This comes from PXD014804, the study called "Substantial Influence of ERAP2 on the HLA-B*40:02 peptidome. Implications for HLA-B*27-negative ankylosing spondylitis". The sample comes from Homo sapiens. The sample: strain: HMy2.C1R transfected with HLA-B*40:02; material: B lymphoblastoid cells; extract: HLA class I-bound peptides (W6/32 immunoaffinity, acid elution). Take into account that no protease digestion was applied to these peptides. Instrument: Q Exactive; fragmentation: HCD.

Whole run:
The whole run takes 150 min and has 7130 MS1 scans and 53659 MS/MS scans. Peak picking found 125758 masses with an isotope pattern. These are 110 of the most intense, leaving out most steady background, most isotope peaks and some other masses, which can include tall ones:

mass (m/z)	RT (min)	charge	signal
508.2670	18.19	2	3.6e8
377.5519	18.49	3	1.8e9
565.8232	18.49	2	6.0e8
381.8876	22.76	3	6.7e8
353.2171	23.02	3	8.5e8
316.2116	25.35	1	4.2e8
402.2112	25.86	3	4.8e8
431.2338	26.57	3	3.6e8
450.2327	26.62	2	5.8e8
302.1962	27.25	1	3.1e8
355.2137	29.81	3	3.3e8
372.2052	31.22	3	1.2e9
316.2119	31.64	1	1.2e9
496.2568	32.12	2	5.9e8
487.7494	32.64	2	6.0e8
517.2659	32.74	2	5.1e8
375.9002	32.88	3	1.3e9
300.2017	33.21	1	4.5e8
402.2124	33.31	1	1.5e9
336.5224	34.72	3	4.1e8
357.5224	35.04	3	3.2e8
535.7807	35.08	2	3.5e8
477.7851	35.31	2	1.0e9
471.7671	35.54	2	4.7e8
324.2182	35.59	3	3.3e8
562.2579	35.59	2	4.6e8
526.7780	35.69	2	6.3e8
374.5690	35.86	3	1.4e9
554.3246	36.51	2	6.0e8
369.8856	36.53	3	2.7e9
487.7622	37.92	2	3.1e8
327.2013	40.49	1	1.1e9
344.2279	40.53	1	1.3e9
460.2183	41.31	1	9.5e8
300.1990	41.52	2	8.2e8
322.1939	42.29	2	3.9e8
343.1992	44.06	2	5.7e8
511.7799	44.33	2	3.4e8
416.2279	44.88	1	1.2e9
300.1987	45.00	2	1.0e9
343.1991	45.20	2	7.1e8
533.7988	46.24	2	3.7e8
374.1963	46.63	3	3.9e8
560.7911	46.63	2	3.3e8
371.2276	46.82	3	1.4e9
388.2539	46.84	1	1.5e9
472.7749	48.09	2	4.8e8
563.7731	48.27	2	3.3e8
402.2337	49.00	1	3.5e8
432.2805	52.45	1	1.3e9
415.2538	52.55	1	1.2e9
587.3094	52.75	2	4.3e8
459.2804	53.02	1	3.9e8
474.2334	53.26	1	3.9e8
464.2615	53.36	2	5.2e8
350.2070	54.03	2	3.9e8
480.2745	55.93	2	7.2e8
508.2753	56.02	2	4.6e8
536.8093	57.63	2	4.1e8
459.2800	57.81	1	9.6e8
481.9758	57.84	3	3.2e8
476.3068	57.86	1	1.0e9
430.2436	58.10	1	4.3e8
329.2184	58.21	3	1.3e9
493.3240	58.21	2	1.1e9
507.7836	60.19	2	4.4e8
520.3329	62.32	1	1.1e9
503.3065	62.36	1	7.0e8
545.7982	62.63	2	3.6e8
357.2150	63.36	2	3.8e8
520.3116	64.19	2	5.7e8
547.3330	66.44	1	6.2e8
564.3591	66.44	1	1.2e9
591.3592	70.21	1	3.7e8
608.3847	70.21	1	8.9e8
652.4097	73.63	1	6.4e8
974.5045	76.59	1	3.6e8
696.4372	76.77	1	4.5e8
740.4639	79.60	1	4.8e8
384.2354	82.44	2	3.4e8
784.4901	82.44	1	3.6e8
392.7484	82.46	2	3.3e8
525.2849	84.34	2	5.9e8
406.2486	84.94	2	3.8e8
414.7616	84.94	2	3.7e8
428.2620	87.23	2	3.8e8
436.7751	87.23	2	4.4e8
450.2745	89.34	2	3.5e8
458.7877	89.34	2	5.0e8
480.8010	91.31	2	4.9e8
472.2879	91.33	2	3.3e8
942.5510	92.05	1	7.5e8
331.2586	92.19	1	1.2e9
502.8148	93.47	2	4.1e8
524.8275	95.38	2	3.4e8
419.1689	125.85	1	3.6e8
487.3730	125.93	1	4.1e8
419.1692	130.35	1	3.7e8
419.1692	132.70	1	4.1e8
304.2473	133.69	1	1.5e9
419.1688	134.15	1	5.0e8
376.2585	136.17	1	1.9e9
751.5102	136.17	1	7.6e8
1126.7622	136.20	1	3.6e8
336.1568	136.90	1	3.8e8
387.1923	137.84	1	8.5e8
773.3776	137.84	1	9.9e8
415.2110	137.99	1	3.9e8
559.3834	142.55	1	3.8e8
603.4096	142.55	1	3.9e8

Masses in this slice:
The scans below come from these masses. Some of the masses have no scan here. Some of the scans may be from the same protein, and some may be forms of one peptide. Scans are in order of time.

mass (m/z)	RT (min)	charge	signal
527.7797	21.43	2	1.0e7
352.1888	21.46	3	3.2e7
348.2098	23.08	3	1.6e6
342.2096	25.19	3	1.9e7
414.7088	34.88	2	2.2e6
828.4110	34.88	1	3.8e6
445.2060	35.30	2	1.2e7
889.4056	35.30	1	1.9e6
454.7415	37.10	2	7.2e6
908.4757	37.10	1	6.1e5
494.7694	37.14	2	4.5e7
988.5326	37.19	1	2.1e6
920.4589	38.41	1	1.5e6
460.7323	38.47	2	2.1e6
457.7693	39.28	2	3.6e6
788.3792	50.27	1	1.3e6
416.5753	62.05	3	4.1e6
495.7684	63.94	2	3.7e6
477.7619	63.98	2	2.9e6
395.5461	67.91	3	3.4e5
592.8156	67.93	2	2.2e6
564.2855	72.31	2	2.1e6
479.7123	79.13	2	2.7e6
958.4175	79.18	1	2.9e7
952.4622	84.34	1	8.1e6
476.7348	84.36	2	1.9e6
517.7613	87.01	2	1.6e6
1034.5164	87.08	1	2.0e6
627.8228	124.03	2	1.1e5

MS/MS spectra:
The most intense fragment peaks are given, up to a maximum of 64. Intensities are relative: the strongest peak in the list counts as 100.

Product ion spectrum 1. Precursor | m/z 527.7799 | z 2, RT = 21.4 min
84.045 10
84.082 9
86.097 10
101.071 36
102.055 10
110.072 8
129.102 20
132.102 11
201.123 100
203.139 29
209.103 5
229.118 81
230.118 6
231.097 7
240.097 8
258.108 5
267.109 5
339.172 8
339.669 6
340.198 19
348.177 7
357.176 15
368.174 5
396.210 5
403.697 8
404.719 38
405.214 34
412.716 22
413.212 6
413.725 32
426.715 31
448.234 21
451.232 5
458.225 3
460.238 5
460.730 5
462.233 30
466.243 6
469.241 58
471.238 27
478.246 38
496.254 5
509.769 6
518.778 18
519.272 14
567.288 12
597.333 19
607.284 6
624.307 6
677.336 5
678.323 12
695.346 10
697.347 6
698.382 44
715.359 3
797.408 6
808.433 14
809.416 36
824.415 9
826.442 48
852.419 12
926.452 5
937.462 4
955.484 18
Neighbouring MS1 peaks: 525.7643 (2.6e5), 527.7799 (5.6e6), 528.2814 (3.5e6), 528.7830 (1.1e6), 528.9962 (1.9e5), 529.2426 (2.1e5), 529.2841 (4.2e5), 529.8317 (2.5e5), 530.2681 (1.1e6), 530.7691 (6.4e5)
Top candidate: VEQTKEHAL 99%
Peak annotations: {"132.102": "y1", "203.139": "y2", "340.198": "y3", "469.241": "y4", "597.333": "y5", "698.382": "y6", "826.442": "y7", "413.725": "y7++", "955.484": "y8", "478.246": "y8++", "229.118": "b2", "357.176": "b3", "458.225": "b4", "715.359": "b6", "852.419": "b7", "426.715": "b7++", "462.233": "b8++", "451.232": "y4-H2O", "808.433": "y7-H2O", "809.416": "y7-NH3", "404.719": "y7-H2O++", "405.214": "y7-NH3++", "697.347": "b6-H2O", "201.123": "a2", "518.778": "p-H2O++", "519.272": "p-NH3++", "209.103": "HA internal", "240.097": "EQ-H2O internal", "258.108": "EQ internal", "267.109": "EH internal", "466.243": "KEHA internal", "496.254": "TKEH internal", "84.045": "immonium E-H2O", "84.082": "immonium K-NH3", "86.097": "immonium L/I", "101.071": "immonium Q", "102.055": "immonium E", "110.072": "immonium H"}

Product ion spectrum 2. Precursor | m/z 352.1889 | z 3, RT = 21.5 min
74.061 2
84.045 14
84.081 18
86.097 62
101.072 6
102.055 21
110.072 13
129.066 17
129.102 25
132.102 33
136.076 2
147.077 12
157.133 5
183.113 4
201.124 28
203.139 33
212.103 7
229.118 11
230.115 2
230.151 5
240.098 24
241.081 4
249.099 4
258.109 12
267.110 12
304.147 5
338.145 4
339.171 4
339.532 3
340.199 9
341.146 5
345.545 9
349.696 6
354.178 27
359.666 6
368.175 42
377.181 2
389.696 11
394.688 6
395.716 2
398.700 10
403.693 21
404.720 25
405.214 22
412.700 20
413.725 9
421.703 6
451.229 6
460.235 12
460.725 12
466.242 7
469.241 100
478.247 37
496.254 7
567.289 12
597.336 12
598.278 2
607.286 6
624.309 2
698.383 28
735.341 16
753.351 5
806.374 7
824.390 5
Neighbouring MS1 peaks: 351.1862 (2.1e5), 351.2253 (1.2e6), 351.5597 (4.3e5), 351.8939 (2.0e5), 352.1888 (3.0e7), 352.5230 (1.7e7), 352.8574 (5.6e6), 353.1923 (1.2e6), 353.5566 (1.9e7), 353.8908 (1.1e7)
Same neutral mass as scan 1, in a different charge state and at about the same time. Shared peaks include that scan's y1, y2, y3, y4, y5, y6, y7++ and y8++.
Top candidate: VEQTKEHAL 99%
Peak annotations: {"132.102": "y1", "203.139": "y2", "340.199": "y3", "469.241": "y4", "597.336": "y5", "698.383": "y6", "349.696": "y6++", "413.725": "y7++", "478.247": "y8++", "229.118": "b2", "451.229": "y4-H2O", "404.720": "y7-H2O++", "405.214": "y7-NH3++", "201.124": "a2", "212.103": "QT-H2O internal", "230.115": "QT internal", "230.151": "TK internal", "240.098": "EQ-H2O internal", "249.099": "EH-H2O internal", "258.109": "EQ internal", "267.110": "EH internal", "338.145": "EHA internal", "466.242": "KEHA internal", "496.254": "TKEH internal", "74.061": "immonium T", "84.045": "immonium E-H2O", "84.081": "immonium K-NH3", "86.097": "immonium L/I", "101.072": "immonium Q", "102.055": "immonium E", "110.072": "immonium H"}

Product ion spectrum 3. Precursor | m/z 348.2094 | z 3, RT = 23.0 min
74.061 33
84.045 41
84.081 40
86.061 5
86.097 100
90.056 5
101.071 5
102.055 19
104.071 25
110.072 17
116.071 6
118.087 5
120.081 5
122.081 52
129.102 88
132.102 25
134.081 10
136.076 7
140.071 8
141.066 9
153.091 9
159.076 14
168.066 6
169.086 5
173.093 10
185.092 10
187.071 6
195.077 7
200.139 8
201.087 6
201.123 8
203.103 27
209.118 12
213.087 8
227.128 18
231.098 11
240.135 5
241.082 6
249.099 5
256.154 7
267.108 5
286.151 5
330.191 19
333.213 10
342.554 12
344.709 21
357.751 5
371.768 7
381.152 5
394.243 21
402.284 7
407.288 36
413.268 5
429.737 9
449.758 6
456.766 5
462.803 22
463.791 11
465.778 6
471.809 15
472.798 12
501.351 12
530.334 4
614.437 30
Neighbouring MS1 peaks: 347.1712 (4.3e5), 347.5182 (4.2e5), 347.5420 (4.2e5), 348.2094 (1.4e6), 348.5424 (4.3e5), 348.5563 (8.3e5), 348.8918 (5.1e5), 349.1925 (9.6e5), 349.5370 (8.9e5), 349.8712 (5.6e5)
Top candidate: unassigned

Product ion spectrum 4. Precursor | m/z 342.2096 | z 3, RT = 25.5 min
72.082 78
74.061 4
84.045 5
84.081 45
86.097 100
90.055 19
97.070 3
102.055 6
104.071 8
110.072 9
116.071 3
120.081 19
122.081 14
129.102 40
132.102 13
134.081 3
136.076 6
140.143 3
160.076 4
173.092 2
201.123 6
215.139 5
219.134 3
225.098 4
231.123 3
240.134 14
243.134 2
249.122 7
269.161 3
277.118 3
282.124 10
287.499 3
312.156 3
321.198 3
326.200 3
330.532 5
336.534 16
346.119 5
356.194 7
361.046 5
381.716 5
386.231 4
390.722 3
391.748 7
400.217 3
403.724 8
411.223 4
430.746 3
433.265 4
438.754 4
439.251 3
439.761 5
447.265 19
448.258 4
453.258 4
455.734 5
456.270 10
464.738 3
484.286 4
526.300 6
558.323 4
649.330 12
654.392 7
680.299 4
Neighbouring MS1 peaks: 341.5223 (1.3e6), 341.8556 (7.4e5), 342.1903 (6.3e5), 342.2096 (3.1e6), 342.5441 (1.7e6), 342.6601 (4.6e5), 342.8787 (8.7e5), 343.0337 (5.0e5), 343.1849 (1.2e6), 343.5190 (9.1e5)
Top candidate: KELGIKHSL 98%
Peak annotations: {"132.102": "y1", "219.134": "y2", "356.194": "y3", "484.286": "y4", "654.392": "y6", "447.265": "b8++", "201.123": "y2-H2O", "439.761": "y8-H2O++", "240.134": "b2-H2O", "411.223": "b4-NH3", "438.754": "b8-NH3++", "336.534": "p-NH3+++", "84.045": "immonium E-H2O", "84.081": "immonium K-NH3", "86.097": "immonium L/I", "102.055": "immonium E", "110.072": "immonium H"}

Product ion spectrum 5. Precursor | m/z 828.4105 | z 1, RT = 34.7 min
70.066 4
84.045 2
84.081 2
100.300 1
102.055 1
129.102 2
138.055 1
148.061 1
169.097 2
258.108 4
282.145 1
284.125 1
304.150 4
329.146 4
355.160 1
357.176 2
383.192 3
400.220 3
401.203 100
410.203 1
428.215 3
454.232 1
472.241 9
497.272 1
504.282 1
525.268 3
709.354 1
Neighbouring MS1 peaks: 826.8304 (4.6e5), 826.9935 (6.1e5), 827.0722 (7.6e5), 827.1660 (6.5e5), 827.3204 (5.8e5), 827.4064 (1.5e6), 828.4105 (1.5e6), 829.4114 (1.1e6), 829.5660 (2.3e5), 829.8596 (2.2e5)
Top candidate: GEAVAPPST 99%
Peak annotations: {"304.150": "y3", "401.203": "y4", "472.241": "y5", "258.108": "b3", "357.176": "b4", "428.215": "b5", "525.268": "b6", "709.354": "b8", "383.192": "y4-H2O", "454.232": "y5-H2O", "410.203": "b5-H2O", "400.220": "a5", "497.272": "a6", "169.097": "AP internal", "282.145": "PPS internal", "70.066": "immonium P", "84.045": "immonium E-H2O", "102.055": "immonium E"}

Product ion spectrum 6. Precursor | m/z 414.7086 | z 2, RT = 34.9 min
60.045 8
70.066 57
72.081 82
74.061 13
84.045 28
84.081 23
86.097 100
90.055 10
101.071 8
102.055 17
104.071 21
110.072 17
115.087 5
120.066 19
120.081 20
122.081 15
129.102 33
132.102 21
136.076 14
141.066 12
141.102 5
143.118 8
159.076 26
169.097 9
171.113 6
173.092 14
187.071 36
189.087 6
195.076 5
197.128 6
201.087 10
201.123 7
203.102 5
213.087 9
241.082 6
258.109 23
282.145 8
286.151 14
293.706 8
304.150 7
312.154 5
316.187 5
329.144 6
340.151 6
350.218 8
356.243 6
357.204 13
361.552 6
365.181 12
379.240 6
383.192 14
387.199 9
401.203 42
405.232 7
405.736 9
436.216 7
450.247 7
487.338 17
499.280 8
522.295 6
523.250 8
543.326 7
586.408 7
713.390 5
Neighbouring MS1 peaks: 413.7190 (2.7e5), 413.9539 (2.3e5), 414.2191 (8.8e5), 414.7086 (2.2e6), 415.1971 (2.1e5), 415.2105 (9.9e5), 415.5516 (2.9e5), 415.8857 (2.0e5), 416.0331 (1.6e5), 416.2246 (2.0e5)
Same neutral mass as scan 5, in a different charge state and at about the same time. Recurring here: that scan's b3, y3 and y4.
Top candidate: GEAVAPPST 98%
Peak annotations: {"120.066": "y1", "304.150": "y3", "401.203": "y4", "187.071": "b2", "258.109": "b3", "102.055": "y1-H2O", "189.087": "y2-H2O", "383.192": "y4-H2O", "159.076": "a2", "282.145": "PPS internal", "60.045": "immonium S", "70.066": "immonium P", "72.081": "immonium V", "74.061": "immonium T", "84.045": "immonium E-H2O"}

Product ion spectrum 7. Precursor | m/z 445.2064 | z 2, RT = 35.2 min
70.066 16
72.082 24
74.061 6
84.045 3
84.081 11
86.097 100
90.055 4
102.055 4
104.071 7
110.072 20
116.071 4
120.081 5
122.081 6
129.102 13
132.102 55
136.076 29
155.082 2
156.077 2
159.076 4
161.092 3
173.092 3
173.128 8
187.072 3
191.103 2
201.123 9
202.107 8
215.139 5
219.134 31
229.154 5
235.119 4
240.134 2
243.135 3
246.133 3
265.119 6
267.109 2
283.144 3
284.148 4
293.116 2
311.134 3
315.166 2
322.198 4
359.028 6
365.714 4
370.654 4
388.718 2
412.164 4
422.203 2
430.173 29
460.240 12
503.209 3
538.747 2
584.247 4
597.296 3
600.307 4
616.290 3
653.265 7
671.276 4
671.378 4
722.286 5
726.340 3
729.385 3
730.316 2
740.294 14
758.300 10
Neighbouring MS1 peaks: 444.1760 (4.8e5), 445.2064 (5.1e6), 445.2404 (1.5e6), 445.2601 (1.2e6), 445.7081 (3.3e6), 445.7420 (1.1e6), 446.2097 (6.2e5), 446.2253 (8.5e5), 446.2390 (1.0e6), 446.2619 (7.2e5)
Top candidate: YEHPGSSL 99%
Peak annotations: {"132.102": "y1", "219.134": "y2", "460.240": "y5", "597.296": "y6", "726.340": "y7", "293.116": "b2", "430.173": "b3", "584.247": "b5", "671.276": "b6", "201.123": "y2-H2O", "412.164": "b3-H2O", "653.265": "b6-H2O", "740.294": "b7-H2O", "370.654": "b7-H2O++", "265.119": "a2", "155.082": "PG internal", "235.119": "HP internal", "267.109": "EH internal", "70.066": "immonium P", "84.045": "immonium E-H2O", "86.097": "immonium L/I", "102.055": "immonium E", "110.072": "immonium H", "136.076": "immonium Y"}

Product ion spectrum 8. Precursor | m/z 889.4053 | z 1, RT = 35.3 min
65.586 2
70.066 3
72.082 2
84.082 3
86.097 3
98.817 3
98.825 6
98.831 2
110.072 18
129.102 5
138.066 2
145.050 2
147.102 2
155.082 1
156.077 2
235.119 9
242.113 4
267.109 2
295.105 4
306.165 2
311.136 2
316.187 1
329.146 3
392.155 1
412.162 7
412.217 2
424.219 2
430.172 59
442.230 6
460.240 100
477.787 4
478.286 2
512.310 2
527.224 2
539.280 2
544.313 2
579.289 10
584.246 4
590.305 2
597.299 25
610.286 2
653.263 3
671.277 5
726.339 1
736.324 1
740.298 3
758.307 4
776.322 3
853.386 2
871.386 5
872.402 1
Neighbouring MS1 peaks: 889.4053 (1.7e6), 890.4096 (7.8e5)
The same neutral mass as scan 7, at another charge and at about the same time. The peaks in common include scan 7's b3, b5, b6, y5, y6 and y7.
Top candidate: YEHPGSSL 99%
Peak annotations: {"306.165": "y3", "460.240": "y5", "597.299": "y6", "726.339": "y7", "430.172": "b3", "527.224": "b4", "584.246": "b5", "671.277": "b6", "758.307": "b7", "442.230": "y5-H2O", "579.289": "y6-H2O", "653.263": "b6-H2O", "740.298": "b7-H2O", "871.386": "p-H2O", "155.082": "PG internal", "235.119": "HP internal", "242.113": "PGS internal", "267.109": "EH internal", "329.146": "PGSS internal", "70.066": "immonium P", "86.097": "immonium L/I", "110.072": "immonium H"}

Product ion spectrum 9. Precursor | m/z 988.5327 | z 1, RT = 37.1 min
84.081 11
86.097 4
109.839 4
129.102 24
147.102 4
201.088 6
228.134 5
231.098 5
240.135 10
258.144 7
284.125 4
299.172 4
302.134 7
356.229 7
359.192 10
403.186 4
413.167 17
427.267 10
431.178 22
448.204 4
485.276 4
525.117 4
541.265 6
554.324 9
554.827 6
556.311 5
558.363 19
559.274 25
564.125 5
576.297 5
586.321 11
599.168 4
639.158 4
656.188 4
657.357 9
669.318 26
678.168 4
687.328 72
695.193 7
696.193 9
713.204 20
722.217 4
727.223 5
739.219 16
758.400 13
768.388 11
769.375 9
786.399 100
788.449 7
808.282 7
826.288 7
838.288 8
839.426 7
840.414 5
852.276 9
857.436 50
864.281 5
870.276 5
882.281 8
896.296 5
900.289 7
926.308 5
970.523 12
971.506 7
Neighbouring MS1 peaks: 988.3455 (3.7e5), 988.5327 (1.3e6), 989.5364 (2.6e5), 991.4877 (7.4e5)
Top candidate: AETEKQVAL 99%
Peak annotations: {"558.363": "y5", "788.449": "y7", "201.088": "b2", "302.134": "b3", "431.178": "b4", "559.274": "b5", "687.328": "b6", "786.399": "b7", "857.436": "b8", "413.167": "b4-H2O", "541.265": "b5-H2O", "669.318": "b6-H2O", "768.388": "b7-H2O", "769.375": "b7-NH3", "839.426": "b8-H2O", "840.414": "b8-NH3", "403.186": "a4", "758.400": "a7", "970.523": "p-H2O", "971.506": "p-NH3", "228.134": "QV internal", "231.098": "ET internal", "240.135": "EK-H2O internal", "258.144": "EK internal", "299.172": "QVA internal", "356.229": "KQV internal", "359.192": "TEK internal", "427.267": "KQVA internal", "485.276": "EKQV internal", "84.081": "immonium K-NH3", "86.097": "immonium L/I"}

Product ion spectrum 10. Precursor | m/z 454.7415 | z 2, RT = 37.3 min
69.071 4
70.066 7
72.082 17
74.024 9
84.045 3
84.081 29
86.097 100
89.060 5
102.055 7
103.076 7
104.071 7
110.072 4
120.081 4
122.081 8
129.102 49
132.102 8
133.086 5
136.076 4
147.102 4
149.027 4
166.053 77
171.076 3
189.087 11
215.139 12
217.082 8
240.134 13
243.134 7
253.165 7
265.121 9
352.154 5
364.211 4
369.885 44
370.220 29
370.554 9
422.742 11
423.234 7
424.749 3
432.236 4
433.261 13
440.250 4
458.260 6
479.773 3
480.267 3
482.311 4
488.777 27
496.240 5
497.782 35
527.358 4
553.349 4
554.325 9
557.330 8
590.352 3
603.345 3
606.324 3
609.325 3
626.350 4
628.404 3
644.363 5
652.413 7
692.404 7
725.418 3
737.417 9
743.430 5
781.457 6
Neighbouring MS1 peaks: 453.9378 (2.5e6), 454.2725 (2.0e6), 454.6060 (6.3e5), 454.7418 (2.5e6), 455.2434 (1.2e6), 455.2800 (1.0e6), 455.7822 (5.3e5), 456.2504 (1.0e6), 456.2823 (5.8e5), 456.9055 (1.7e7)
Top candidate: SEKLVSVM(+15.99) 99%
Peak annotations: {"166.053": "y1", "265.121": "y2", "352.154": "y3", "692.404": "y6", "217.082": "b2", "458.260": "b4", "557.330": "b5", "644.363": "b6", "743.430": "b7", "628.404": "y6-CH4SO", "440.250": "b4-H2O", "626.350": "b6-H2O", "725.418": "b7-H2O", "189.087": "a2", "422.742": "p-CH4SO++", "72.082": "immonium V", "84.045": "immonium E-H2O", "84.081": "immonium K-NH3", "86.097": "immonium L/I", "102.055": "immonium E"}

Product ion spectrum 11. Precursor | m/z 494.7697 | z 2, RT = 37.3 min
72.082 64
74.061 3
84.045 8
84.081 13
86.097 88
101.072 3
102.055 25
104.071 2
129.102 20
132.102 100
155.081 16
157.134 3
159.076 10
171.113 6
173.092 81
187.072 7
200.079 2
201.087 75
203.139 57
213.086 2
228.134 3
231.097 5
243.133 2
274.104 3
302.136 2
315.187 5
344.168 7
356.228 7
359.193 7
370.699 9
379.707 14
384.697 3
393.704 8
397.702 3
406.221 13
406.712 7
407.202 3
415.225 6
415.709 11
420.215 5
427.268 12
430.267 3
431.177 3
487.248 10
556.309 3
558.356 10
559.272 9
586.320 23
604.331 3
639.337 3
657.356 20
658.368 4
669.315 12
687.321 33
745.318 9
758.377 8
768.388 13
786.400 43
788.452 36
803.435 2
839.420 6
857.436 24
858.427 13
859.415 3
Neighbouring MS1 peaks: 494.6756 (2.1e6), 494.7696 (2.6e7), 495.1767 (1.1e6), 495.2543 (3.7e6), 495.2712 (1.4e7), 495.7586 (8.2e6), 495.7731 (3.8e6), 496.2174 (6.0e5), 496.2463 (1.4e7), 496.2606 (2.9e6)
Same neutral mass as scan 9, in a different charge state and at about the same time. The peaks in common include that scan's b2, b3, b4, b5, b7, b8, y5 and y7.
Top candidate: AETEKQVAL 99%
Peak annotations: {"132.102": "y1", "203.139": "y2", "430.267": "y4", "558.356": "y5", "788.452": "y7", "201.087": "b2", "302.136": "b3", "431.177": "b4", "559.272": "b5", "344.168": "b6++", "786.400": "b7", "393.704": "b7++", "857.436": "b8", "669.315": "b6-H2O", "768.388": "b7-H2O", "384.697": "b7-H2O++", "839.420": "b8-H2O", "420.215": "b8-H2O++", "173.092": "a2", "171.113": "VA internal", "213.086": "ET-H2O internal", "228.134": "QV internal", "231.097": "ET internal", "356.228": "KQV internal", "359.193": "TEK internal", "427.268": "KQVA internal", "487.248": "TEKQ internal", "72.082": "immonium V", "74.061": "immonium T", "84.045": "immonium E-H2O", "84.081": "immonium K-NH3", "86.097": "immonium L/I", "101.072": "immonium Q", "102.055": "immonium E"}

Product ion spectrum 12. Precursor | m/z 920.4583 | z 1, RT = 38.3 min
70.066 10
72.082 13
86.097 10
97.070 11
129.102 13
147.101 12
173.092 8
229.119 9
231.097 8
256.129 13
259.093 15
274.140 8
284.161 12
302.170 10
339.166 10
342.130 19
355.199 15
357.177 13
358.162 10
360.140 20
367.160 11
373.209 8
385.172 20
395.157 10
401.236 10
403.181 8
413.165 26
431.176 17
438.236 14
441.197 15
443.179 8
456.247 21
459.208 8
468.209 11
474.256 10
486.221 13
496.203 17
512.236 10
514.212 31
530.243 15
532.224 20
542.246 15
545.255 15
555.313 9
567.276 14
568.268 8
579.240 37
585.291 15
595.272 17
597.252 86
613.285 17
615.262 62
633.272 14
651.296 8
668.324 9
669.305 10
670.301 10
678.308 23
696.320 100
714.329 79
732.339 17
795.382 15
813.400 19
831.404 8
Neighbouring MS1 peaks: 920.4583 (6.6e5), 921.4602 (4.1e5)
Top candidate: EETATTVVA 99%
Peak annotations: {"259.093": "b2", "360.140": "b3", "431.176": "b4", "532.224": "b5", "633.272": "b6", "732.339": "b7", "831.404": "b8", "413.165": "b4-H2O", "514.212": "b5-H2O", "615.262": "b6-H2O", "714.329": "b7-H2O", "813.400": "b8-H2O", "231.097": "a2", "403.181": "a4", "256.129": "TAT-H2O internal", "274.140": "TAT internal", "284.161": "TTV-H2O internal", "302.170": "TTV internal", "373.209": "ATTV internal", "401.236": "TTVV internal", "72.082": "immonium V"}

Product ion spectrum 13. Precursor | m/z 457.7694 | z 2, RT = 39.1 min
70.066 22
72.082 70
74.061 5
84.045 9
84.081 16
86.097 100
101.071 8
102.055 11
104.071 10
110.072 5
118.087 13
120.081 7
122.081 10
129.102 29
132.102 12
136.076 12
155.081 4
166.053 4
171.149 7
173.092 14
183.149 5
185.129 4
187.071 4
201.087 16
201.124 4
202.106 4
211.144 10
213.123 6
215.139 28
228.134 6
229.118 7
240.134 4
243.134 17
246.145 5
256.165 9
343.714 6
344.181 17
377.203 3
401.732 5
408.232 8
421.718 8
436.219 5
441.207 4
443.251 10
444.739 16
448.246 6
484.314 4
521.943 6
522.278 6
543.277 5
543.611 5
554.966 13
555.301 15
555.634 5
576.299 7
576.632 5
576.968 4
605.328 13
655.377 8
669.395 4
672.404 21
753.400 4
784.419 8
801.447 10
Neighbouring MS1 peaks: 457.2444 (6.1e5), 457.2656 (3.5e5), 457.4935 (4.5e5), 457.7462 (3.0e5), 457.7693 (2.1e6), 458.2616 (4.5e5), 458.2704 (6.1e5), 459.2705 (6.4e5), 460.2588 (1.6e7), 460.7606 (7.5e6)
Top candidate: LEKIGQQV 60% or IELGQKQV 20% or LENALKNI 10%
Peak annotations, assuming the first: {"118.087": "y1", "246.145": "y2", "672.404": "y6", "801.447": "y7", "243.134": "b2", "484.314": "b4", "669.395": "b6", "228.134": "y2-H2O", "229.118": "y2-NH3", "655.377": "y6-NH3", "784.419": "y7-NH3", "215.139": "a2", "72.082": "immonium V", "84.045": "immonium E-H2O", "84.081": "immonium K-NH3", "86.097": "immonium L/I", "101.071": "immonium Q", "102.055": "immonium E"}

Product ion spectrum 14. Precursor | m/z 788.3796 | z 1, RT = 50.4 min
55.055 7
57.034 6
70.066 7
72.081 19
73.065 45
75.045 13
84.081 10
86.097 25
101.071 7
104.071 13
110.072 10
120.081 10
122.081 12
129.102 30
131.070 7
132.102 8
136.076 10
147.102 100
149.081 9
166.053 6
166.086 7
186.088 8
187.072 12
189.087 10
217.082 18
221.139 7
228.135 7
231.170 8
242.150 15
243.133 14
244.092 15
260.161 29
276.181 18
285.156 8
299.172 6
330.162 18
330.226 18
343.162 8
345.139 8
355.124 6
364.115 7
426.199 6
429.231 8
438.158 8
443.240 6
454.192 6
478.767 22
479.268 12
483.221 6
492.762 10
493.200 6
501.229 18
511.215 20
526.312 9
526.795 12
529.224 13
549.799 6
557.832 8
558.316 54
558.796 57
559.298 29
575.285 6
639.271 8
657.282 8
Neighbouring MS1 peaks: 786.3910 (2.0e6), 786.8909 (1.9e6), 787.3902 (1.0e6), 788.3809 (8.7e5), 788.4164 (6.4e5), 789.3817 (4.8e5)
Top candidate: GEGEGVQL 85% or ENVADQI 5%
Peak annotations, assuming the first: {"132.102": "y1", "260.161": "y2", "187.072": "b2", "244.092": "b3", "529.224": "b6", "657.282": "b7", "242.150": "y2-H2O", "355.124": "b4-H2O", "511.215": "b6-H2O", "639.271": "b7-H2O", "501.229": "a6", "72.081": "immonium V", "86.097": "immonium L/I", "101.071": "immonium Q"}

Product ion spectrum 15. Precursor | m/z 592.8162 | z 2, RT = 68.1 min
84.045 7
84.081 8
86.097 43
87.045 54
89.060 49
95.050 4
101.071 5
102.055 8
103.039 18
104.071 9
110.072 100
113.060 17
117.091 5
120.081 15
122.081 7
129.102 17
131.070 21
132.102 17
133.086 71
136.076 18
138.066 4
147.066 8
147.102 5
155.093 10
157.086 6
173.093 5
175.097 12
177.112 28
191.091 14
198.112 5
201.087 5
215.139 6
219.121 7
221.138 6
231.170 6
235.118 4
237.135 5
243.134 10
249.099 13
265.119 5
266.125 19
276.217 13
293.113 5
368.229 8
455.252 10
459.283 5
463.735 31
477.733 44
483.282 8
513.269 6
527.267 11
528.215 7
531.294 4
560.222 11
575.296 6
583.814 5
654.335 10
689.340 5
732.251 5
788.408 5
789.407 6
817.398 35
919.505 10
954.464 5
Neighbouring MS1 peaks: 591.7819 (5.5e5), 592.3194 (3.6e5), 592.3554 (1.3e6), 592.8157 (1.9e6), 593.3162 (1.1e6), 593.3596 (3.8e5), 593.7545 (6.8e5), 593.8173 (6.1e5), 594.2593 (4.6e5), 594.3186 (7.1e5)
Top candidate: HQFLQYHVL 99%
Peak annotations: {"132.102": "y1", "231.170": "y2", "368.229": "y3", "531.294": "y4", "919.505": "y7", "266.125": "b2", "654.335": "b5", "817.398": "b6", "954.464": "b7", "477.733": "b7++", "527.267": "b8++", "249.099": "b2-NH3", "789.407": "a6", "583.814": "p-H2O++", "84.045": "immonium Q-NH3", "86.097": "immonium L/I", "101.071": "immonium Q", "110.072": "immonium H", "120.081": "immonium F", "136.076": "immonium Y"}

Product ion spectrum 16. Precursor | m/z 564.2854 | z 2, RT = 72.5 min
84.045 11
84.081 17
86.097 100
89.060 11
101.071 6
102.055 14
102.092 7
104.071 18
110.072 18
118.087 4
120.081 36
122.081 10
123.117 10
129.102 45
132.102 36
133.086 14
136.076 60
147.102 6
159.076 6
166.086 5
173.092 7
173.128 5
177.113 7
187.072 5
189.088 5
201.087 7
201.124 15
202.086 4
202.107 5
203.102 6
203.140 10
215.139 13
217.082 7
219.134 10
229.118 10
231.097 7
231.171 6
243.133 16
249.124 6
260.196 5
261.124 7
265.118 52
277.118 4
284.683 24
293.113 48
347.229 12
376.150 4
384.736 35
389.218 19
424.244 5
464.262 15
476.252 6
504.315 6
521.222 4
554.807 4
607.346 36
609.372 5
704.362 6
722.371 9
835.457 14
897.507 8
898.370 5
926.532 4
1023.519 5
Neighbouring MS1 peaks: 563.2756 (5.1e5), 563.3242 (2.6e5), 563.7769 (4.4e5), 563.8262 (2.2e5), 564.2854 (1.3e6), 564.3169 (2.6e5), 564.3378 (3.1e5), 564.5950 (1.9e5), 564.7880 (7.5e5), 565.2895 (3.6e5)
Top candidate: YELDPYKSL 99%
Peak annotations: {"132.102": "y1", "219.134": "y2", "347.229": "y3", "607.346": "y5", "722.371": "y6", "835.457": "y7", "293.113": "b2", "521.222": "b4", "201.124": "y2-H2O", "704.362": "y6-H2O", "265.118": "a2", "215.139": "EL-CO internal", "229.118": "LD internal", "243.133": "EL internal", "261.124": "PY internal", "376.150": "DPY internal", "389.218": "PYK internal", "476.252": "PYKS internal", "84.045": "immonium E-H2O", "84.081": "immonium K-NH3", "86.097": "immonium L/I", "102.055": "immonium E", "136.076": "immonium Y"}

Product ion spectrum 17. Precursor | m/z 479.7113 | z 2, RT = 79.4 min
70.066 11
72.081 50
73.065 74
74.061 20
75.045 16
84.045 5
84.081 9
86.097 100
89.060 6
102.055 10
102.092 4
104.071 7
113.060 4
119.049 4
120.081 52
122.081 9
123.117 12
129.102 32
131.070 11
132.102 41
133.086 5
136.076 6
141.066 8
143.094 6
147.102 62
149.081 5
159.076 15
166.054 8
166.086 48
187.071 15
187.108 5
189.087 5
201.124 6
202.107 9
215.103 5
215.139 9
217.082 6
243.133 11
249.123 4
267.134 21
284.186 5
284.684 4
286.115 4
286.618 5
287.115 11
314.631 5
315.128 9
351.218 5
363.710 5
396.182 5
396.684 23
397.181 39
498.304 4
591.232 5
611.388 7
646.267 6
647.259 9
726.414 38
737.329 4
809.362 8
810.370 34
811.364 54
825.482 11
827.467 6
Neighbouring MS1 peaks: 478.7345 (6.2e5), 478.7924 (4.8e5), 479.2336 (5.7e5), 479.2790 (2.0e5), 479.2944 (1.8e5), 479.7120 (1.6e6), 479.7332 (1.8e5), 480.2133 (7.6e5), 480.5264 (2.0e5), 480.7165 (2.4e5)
Top candidate: GEFDGSVTF 85%
Peak annotations: {"166.086": "y1", "267.134": "y2", "187.071": "b2", "249.123": "y2-H2O", "159.076": "a2", "72.081": "immonium V", "74.061": "immonium T", "84.045": "immonium E-H2O", "102.055": "immonium E", "120.081": "immonium F"}

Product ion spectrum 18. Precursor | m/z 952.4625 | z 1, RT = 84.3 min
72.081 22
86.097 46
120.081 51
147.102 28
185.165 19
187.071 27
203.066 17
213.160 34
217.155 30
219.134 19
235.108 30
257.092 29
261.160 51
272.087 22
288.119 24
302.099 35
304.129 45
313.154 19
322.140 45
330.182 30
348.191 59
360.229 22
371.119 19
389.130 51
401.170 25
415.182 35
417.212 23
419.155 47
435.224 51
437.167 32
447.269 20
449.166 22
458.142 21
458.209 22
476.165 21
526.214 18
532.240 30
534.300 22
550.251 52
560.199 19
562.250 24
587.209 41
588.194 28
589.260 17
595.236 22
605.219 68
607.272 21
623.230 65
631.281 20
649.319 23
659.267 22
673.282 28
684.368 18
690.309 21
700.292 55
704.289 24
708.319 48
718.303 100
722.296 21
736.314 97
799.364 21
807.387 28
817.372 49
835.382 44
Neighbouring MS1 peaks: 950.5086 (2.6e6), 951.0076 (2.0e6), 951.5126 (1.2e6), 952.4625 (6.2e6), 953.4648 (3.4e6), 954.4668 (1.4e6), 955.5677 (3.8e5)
Top candidate: GEDSSFLVV 99%
Peak annotations: {"217.155": "y2", "187.071": "b2", "302.099": "b3", "389.130": "b4", "476.165": "b5", "623.230": "b6", "736.314": "b7", "835.382": "b8", "371.119": "b4-H2O", "605.219": "b6-H2O", "718.303": "b7-H2O", "817.372": "b8-H2O", "595.236": "a6", "708.319": "a7", "807.387": "a8", "304.129": "SSF-H2O internal", "322.140": "SSF internal", "330.182": "SFL-H2O internal", "348.191": "SFL internal", "360.229": "FLV internal", "435.224": "SSFL internal", "437.167": "DSSF internal", "72.081": "immonium V", "86.097": "immonium L/I", "120.081": "immonium F"}

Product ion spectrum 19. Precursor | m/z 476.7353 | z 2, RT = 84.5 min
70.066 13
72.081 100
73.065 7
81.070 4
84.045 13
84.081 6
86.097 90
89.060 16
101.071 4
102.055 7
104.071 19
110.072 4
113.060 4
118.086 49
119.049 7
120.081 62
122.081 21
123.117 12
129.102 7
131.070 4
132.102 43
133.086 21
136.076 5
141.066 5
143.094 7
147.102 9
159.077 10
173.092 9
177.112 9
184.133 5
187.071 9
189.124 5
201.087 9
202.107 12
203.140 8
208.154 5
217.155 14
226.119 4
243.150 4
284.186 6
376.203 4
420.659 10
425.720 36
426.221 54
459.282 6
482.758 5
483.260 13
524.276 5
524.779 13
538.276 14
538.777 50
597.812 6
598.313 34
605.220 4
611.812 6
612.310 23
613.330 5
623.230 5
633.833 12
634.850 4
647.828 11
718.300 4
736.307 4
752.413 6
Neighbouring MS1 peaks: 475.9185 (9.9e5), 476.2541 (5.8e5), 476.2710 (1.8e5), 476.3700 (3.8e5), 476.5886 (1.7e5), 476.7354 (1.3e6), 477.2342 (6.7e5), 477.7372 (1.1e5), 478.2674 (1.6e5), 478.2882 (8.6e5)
Same neutral mass as scan 18, at another charge and at about the same time. Shared peaks include that scan's b2, b6, b7 and y2.
Top candidate: GEDSSFLVV 90%
Peak annotations: {"118.086": "y1", "217.155": "y2", "187.071": "b2", "623.230": "b6", "736.307": "b7", "605.220": "b6-H2O", "718.300": "b7-H2O", "159.077": "a2", "72.081": "immonium V", "84.045": "immonium E-H2O", "86.097": "immonium L/I", "102.055": "immonium E", "120.081": "immonium F"}

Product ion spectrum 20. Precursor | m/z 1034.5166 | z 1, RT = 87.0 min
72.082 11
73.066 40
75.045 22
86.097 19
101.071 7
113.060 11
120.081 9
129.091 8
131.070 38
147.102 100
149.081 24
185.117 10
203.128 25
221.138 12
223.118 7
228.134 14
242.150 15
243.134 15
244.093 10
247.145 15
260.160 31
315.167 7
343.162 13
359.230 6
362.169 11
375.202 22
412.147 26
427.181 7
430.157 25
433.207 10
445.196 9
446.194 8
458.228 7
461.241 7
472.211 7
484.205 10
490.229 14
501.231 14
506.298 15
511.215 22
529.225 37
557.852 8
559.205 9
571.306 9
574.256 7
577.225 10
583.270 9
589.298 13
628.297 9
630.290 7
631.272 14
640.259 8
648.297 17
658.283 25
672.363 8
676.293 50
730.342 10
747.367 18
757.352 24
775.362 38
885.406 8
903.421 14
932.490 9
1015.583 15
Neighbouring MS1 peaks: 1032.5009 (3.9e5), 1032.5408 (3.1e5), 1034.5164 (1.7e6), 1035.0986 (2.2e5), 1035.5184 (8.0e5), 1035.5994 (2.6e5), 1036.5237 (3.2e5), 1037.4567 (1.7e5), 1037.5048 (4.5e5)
Top candidate: GEGADVFVQI 99%
Peak annotations: {"260.160": "y2", "359.230": "y3", "506.298": "y4", "244.093": "b3", "430.157": "b5", "529.225": "b6", "676.293": "b7", "775.362": "b8", "903.421": "b9", "242.150": "y2-H2O", "412.147": "b5-H2O", "511.215": "b6-H2O", "658.283": "b7-H2O", "757.352": "b8-H2O", "885.406": "b9-H2O", "501.231": "a6", "648.297": "a7", "747.367": "a8", "343.162": "GADV internal", "362.169": "DVF internal", "375.202": "FVQ internal", "433.207": "ADVF internal", "461.241": "DVFV internal", "72.082": "immonium V", "86.097": "immonium L/I", "101.071": "immonium Q", "120.081": "immonium F"}

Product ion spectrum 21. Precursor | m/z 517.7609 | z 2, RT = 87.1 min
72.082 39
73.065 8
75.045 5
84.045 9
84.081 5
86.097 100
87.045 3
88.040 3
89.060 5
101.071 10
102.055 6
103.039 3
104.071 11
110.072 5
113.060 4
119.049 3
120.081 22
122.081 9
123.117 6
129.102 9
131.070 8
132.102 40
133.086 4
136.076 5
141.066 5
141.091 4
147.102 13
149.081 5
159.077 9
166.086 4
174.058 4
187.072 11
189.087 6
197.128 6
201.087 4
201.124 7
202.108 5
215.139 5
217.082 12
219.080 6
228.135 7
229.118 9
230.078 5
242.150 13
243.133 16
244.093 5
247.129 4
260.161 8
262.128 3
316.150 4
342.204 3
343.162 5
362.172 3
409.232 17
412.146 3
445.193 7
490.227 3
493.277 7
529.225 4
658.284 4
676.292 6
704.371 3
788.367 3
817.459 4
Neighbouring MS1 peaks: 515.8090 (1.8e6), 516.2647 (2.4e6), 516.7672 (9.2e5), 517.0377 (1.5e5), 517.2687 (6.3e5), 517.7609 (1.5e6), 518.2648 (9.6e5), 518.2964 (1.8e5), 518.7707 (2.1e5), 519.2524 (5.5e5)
The same neutral mass as scan 20, in a different charge state and at about the same time. The peaks in common include that scan's b3, b6, b7 and y2.
Top candidate: GEGADVFVQI 99%
Peak annotations: {"132.102": "y1", "260.161": "y2", "187.072": "b2", "244.093": "b3", "529.225": "b6", "676.292": "b7", "242.150": "y2-H2O", "243.133": "y2-NH3", "342.204": "y3-NH3", "412.146": "b5-H2O", "658.284": "b7-H2O", "159.077": "a2", "228.135": "VQ internal", "343.162": "GADV internal", "362.172": "DVF internal", "72.082": "immonium V", "84.045": "immonium E-H2O", "86.097": "immonium L/I", "88.040": "immonium D", "101.071": "immonium Q", "102.055": "immonium E", "120.081": "immonium F"}

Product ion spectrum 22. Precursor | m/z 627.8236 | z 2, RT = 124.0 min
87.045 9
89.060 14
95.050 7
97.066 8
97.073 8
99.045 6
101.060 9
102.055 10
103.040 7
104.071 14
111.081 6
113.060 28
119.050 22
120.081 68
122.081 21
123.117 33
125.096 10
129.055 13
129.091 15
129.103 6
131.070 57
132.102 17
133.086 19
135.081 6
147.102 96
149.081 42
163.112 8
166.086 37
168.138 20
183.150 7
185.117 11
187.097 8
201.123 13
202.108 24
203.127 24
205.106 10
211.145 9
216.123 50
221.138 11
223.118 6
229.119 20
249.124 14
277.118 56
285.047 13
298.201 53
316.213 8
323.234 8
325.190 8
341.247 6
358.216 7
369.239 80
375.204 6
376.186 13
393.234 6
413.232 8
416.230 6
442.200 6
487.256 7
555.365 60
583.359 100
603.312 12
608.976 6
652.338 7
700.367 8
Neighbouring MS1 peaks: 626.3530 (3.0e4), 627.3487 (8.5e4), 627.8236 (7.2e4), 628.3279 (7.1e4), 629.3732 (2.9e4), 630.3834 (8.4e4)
Top candidate: VEFINPIFEF 99%
Peak annotations: {"166.086": "y1", "442.200": "y3", "652.338": "y5", "229.119": "b2", "376.186": "b3", "603.312": "b5", "700.367": "b6", "277.118": "y2-H2O", "201.123": "a2", "102.055": "immonium E", "120.081": "immonium F"}

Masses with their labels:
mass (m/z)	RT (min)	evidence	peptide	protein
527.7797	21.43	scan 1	VEQTKEHAL	ODF2
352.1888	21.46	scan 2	VEQTKEHAL	ODF2
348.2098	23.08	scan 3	unassigned	-
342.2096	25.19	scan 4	KELGIKHSL	PPFIBP1
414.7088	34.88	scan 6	GEAVAPPST	SYVN1
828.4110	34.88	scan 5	GEAVAPPST	SYVN1
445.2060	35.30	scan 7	YEHPGSSL	HIVEP2
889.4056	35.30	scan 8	YEHPGSSL	HIVEP2
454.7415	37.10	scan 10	SEKLVSVM(+15.99)	ODF2
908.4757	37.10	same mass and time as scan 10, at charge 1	SEKLVSVM(+15.99)	ODF2
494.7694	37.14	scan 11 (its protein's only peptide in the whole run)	AETEKQVAL	FHOD1 (rests on one peptide)
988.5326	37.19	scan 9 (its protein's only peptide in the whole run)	AETEKQVAL	FHOD1 (rests on one peptide)
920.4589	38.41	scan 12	EETATTVVA	SYVN1
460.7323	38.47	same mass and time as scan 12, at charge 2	EETATTVVA	SYVN1
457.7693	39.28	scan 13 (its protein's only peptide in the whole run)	LEKIGQQV (uncertain)	ORC6, if the peptide is right (rests on one peptide)
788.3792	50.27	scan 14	GEGEGVQL	NR1H2
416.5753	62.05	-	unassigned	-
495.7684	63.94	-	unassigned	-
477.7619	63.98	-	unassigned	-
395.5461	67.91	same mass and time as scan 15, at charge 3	HQFLQYHVL	RMC1
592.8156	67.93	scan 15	HQFLQYHVL	RMC1
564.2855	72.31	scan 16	YELDPYKSL	ZNHIT6
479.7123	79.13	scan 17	GEFDGSVTF	RMC1
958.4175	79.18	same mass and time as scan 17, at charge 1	GEFDGSVTF	RMC1
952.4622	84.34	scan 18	GEDSSFLVV	NUP88
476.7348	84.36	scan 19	GEDSSFLVV	NUP88
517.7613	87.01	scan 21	GEGADVFVQI	TMCO4
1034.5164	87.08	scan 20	GEGADVFVQI	TMCO4
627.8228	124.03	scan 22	VEFINPIFEF	NR1H2 (or a close relative)

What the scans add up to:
- Scans 1, 2 and 10: 2 peptides of Outer dense fiber protein 2 (ODF2, Q5BJF6). These scans cover residues 96-103 and 726-734 of its 829 residues.
- Scans 5, 6 and 12: 2 peptides of E3 ubiquitin-protein ligase synoviolin (SYVN1, Q86TM6). These scans cover residues 401-409 and 544-552 of its 617 residues.
- Scans 14 and 22: 2 peptides of Oxysterols receptor LXR-beta (NR1H2, P55055). These scans cover residues 212-219 and 346-355 of its 460 residues. 1 of the peptides could also come from a close relative.
- Scans 15 and 17: 2 peptides of Regulator of MON1-CCZ1 complex (RMC1, Q96DM3). These scans cover residues 294-302 and 519-527 of its 657 residues.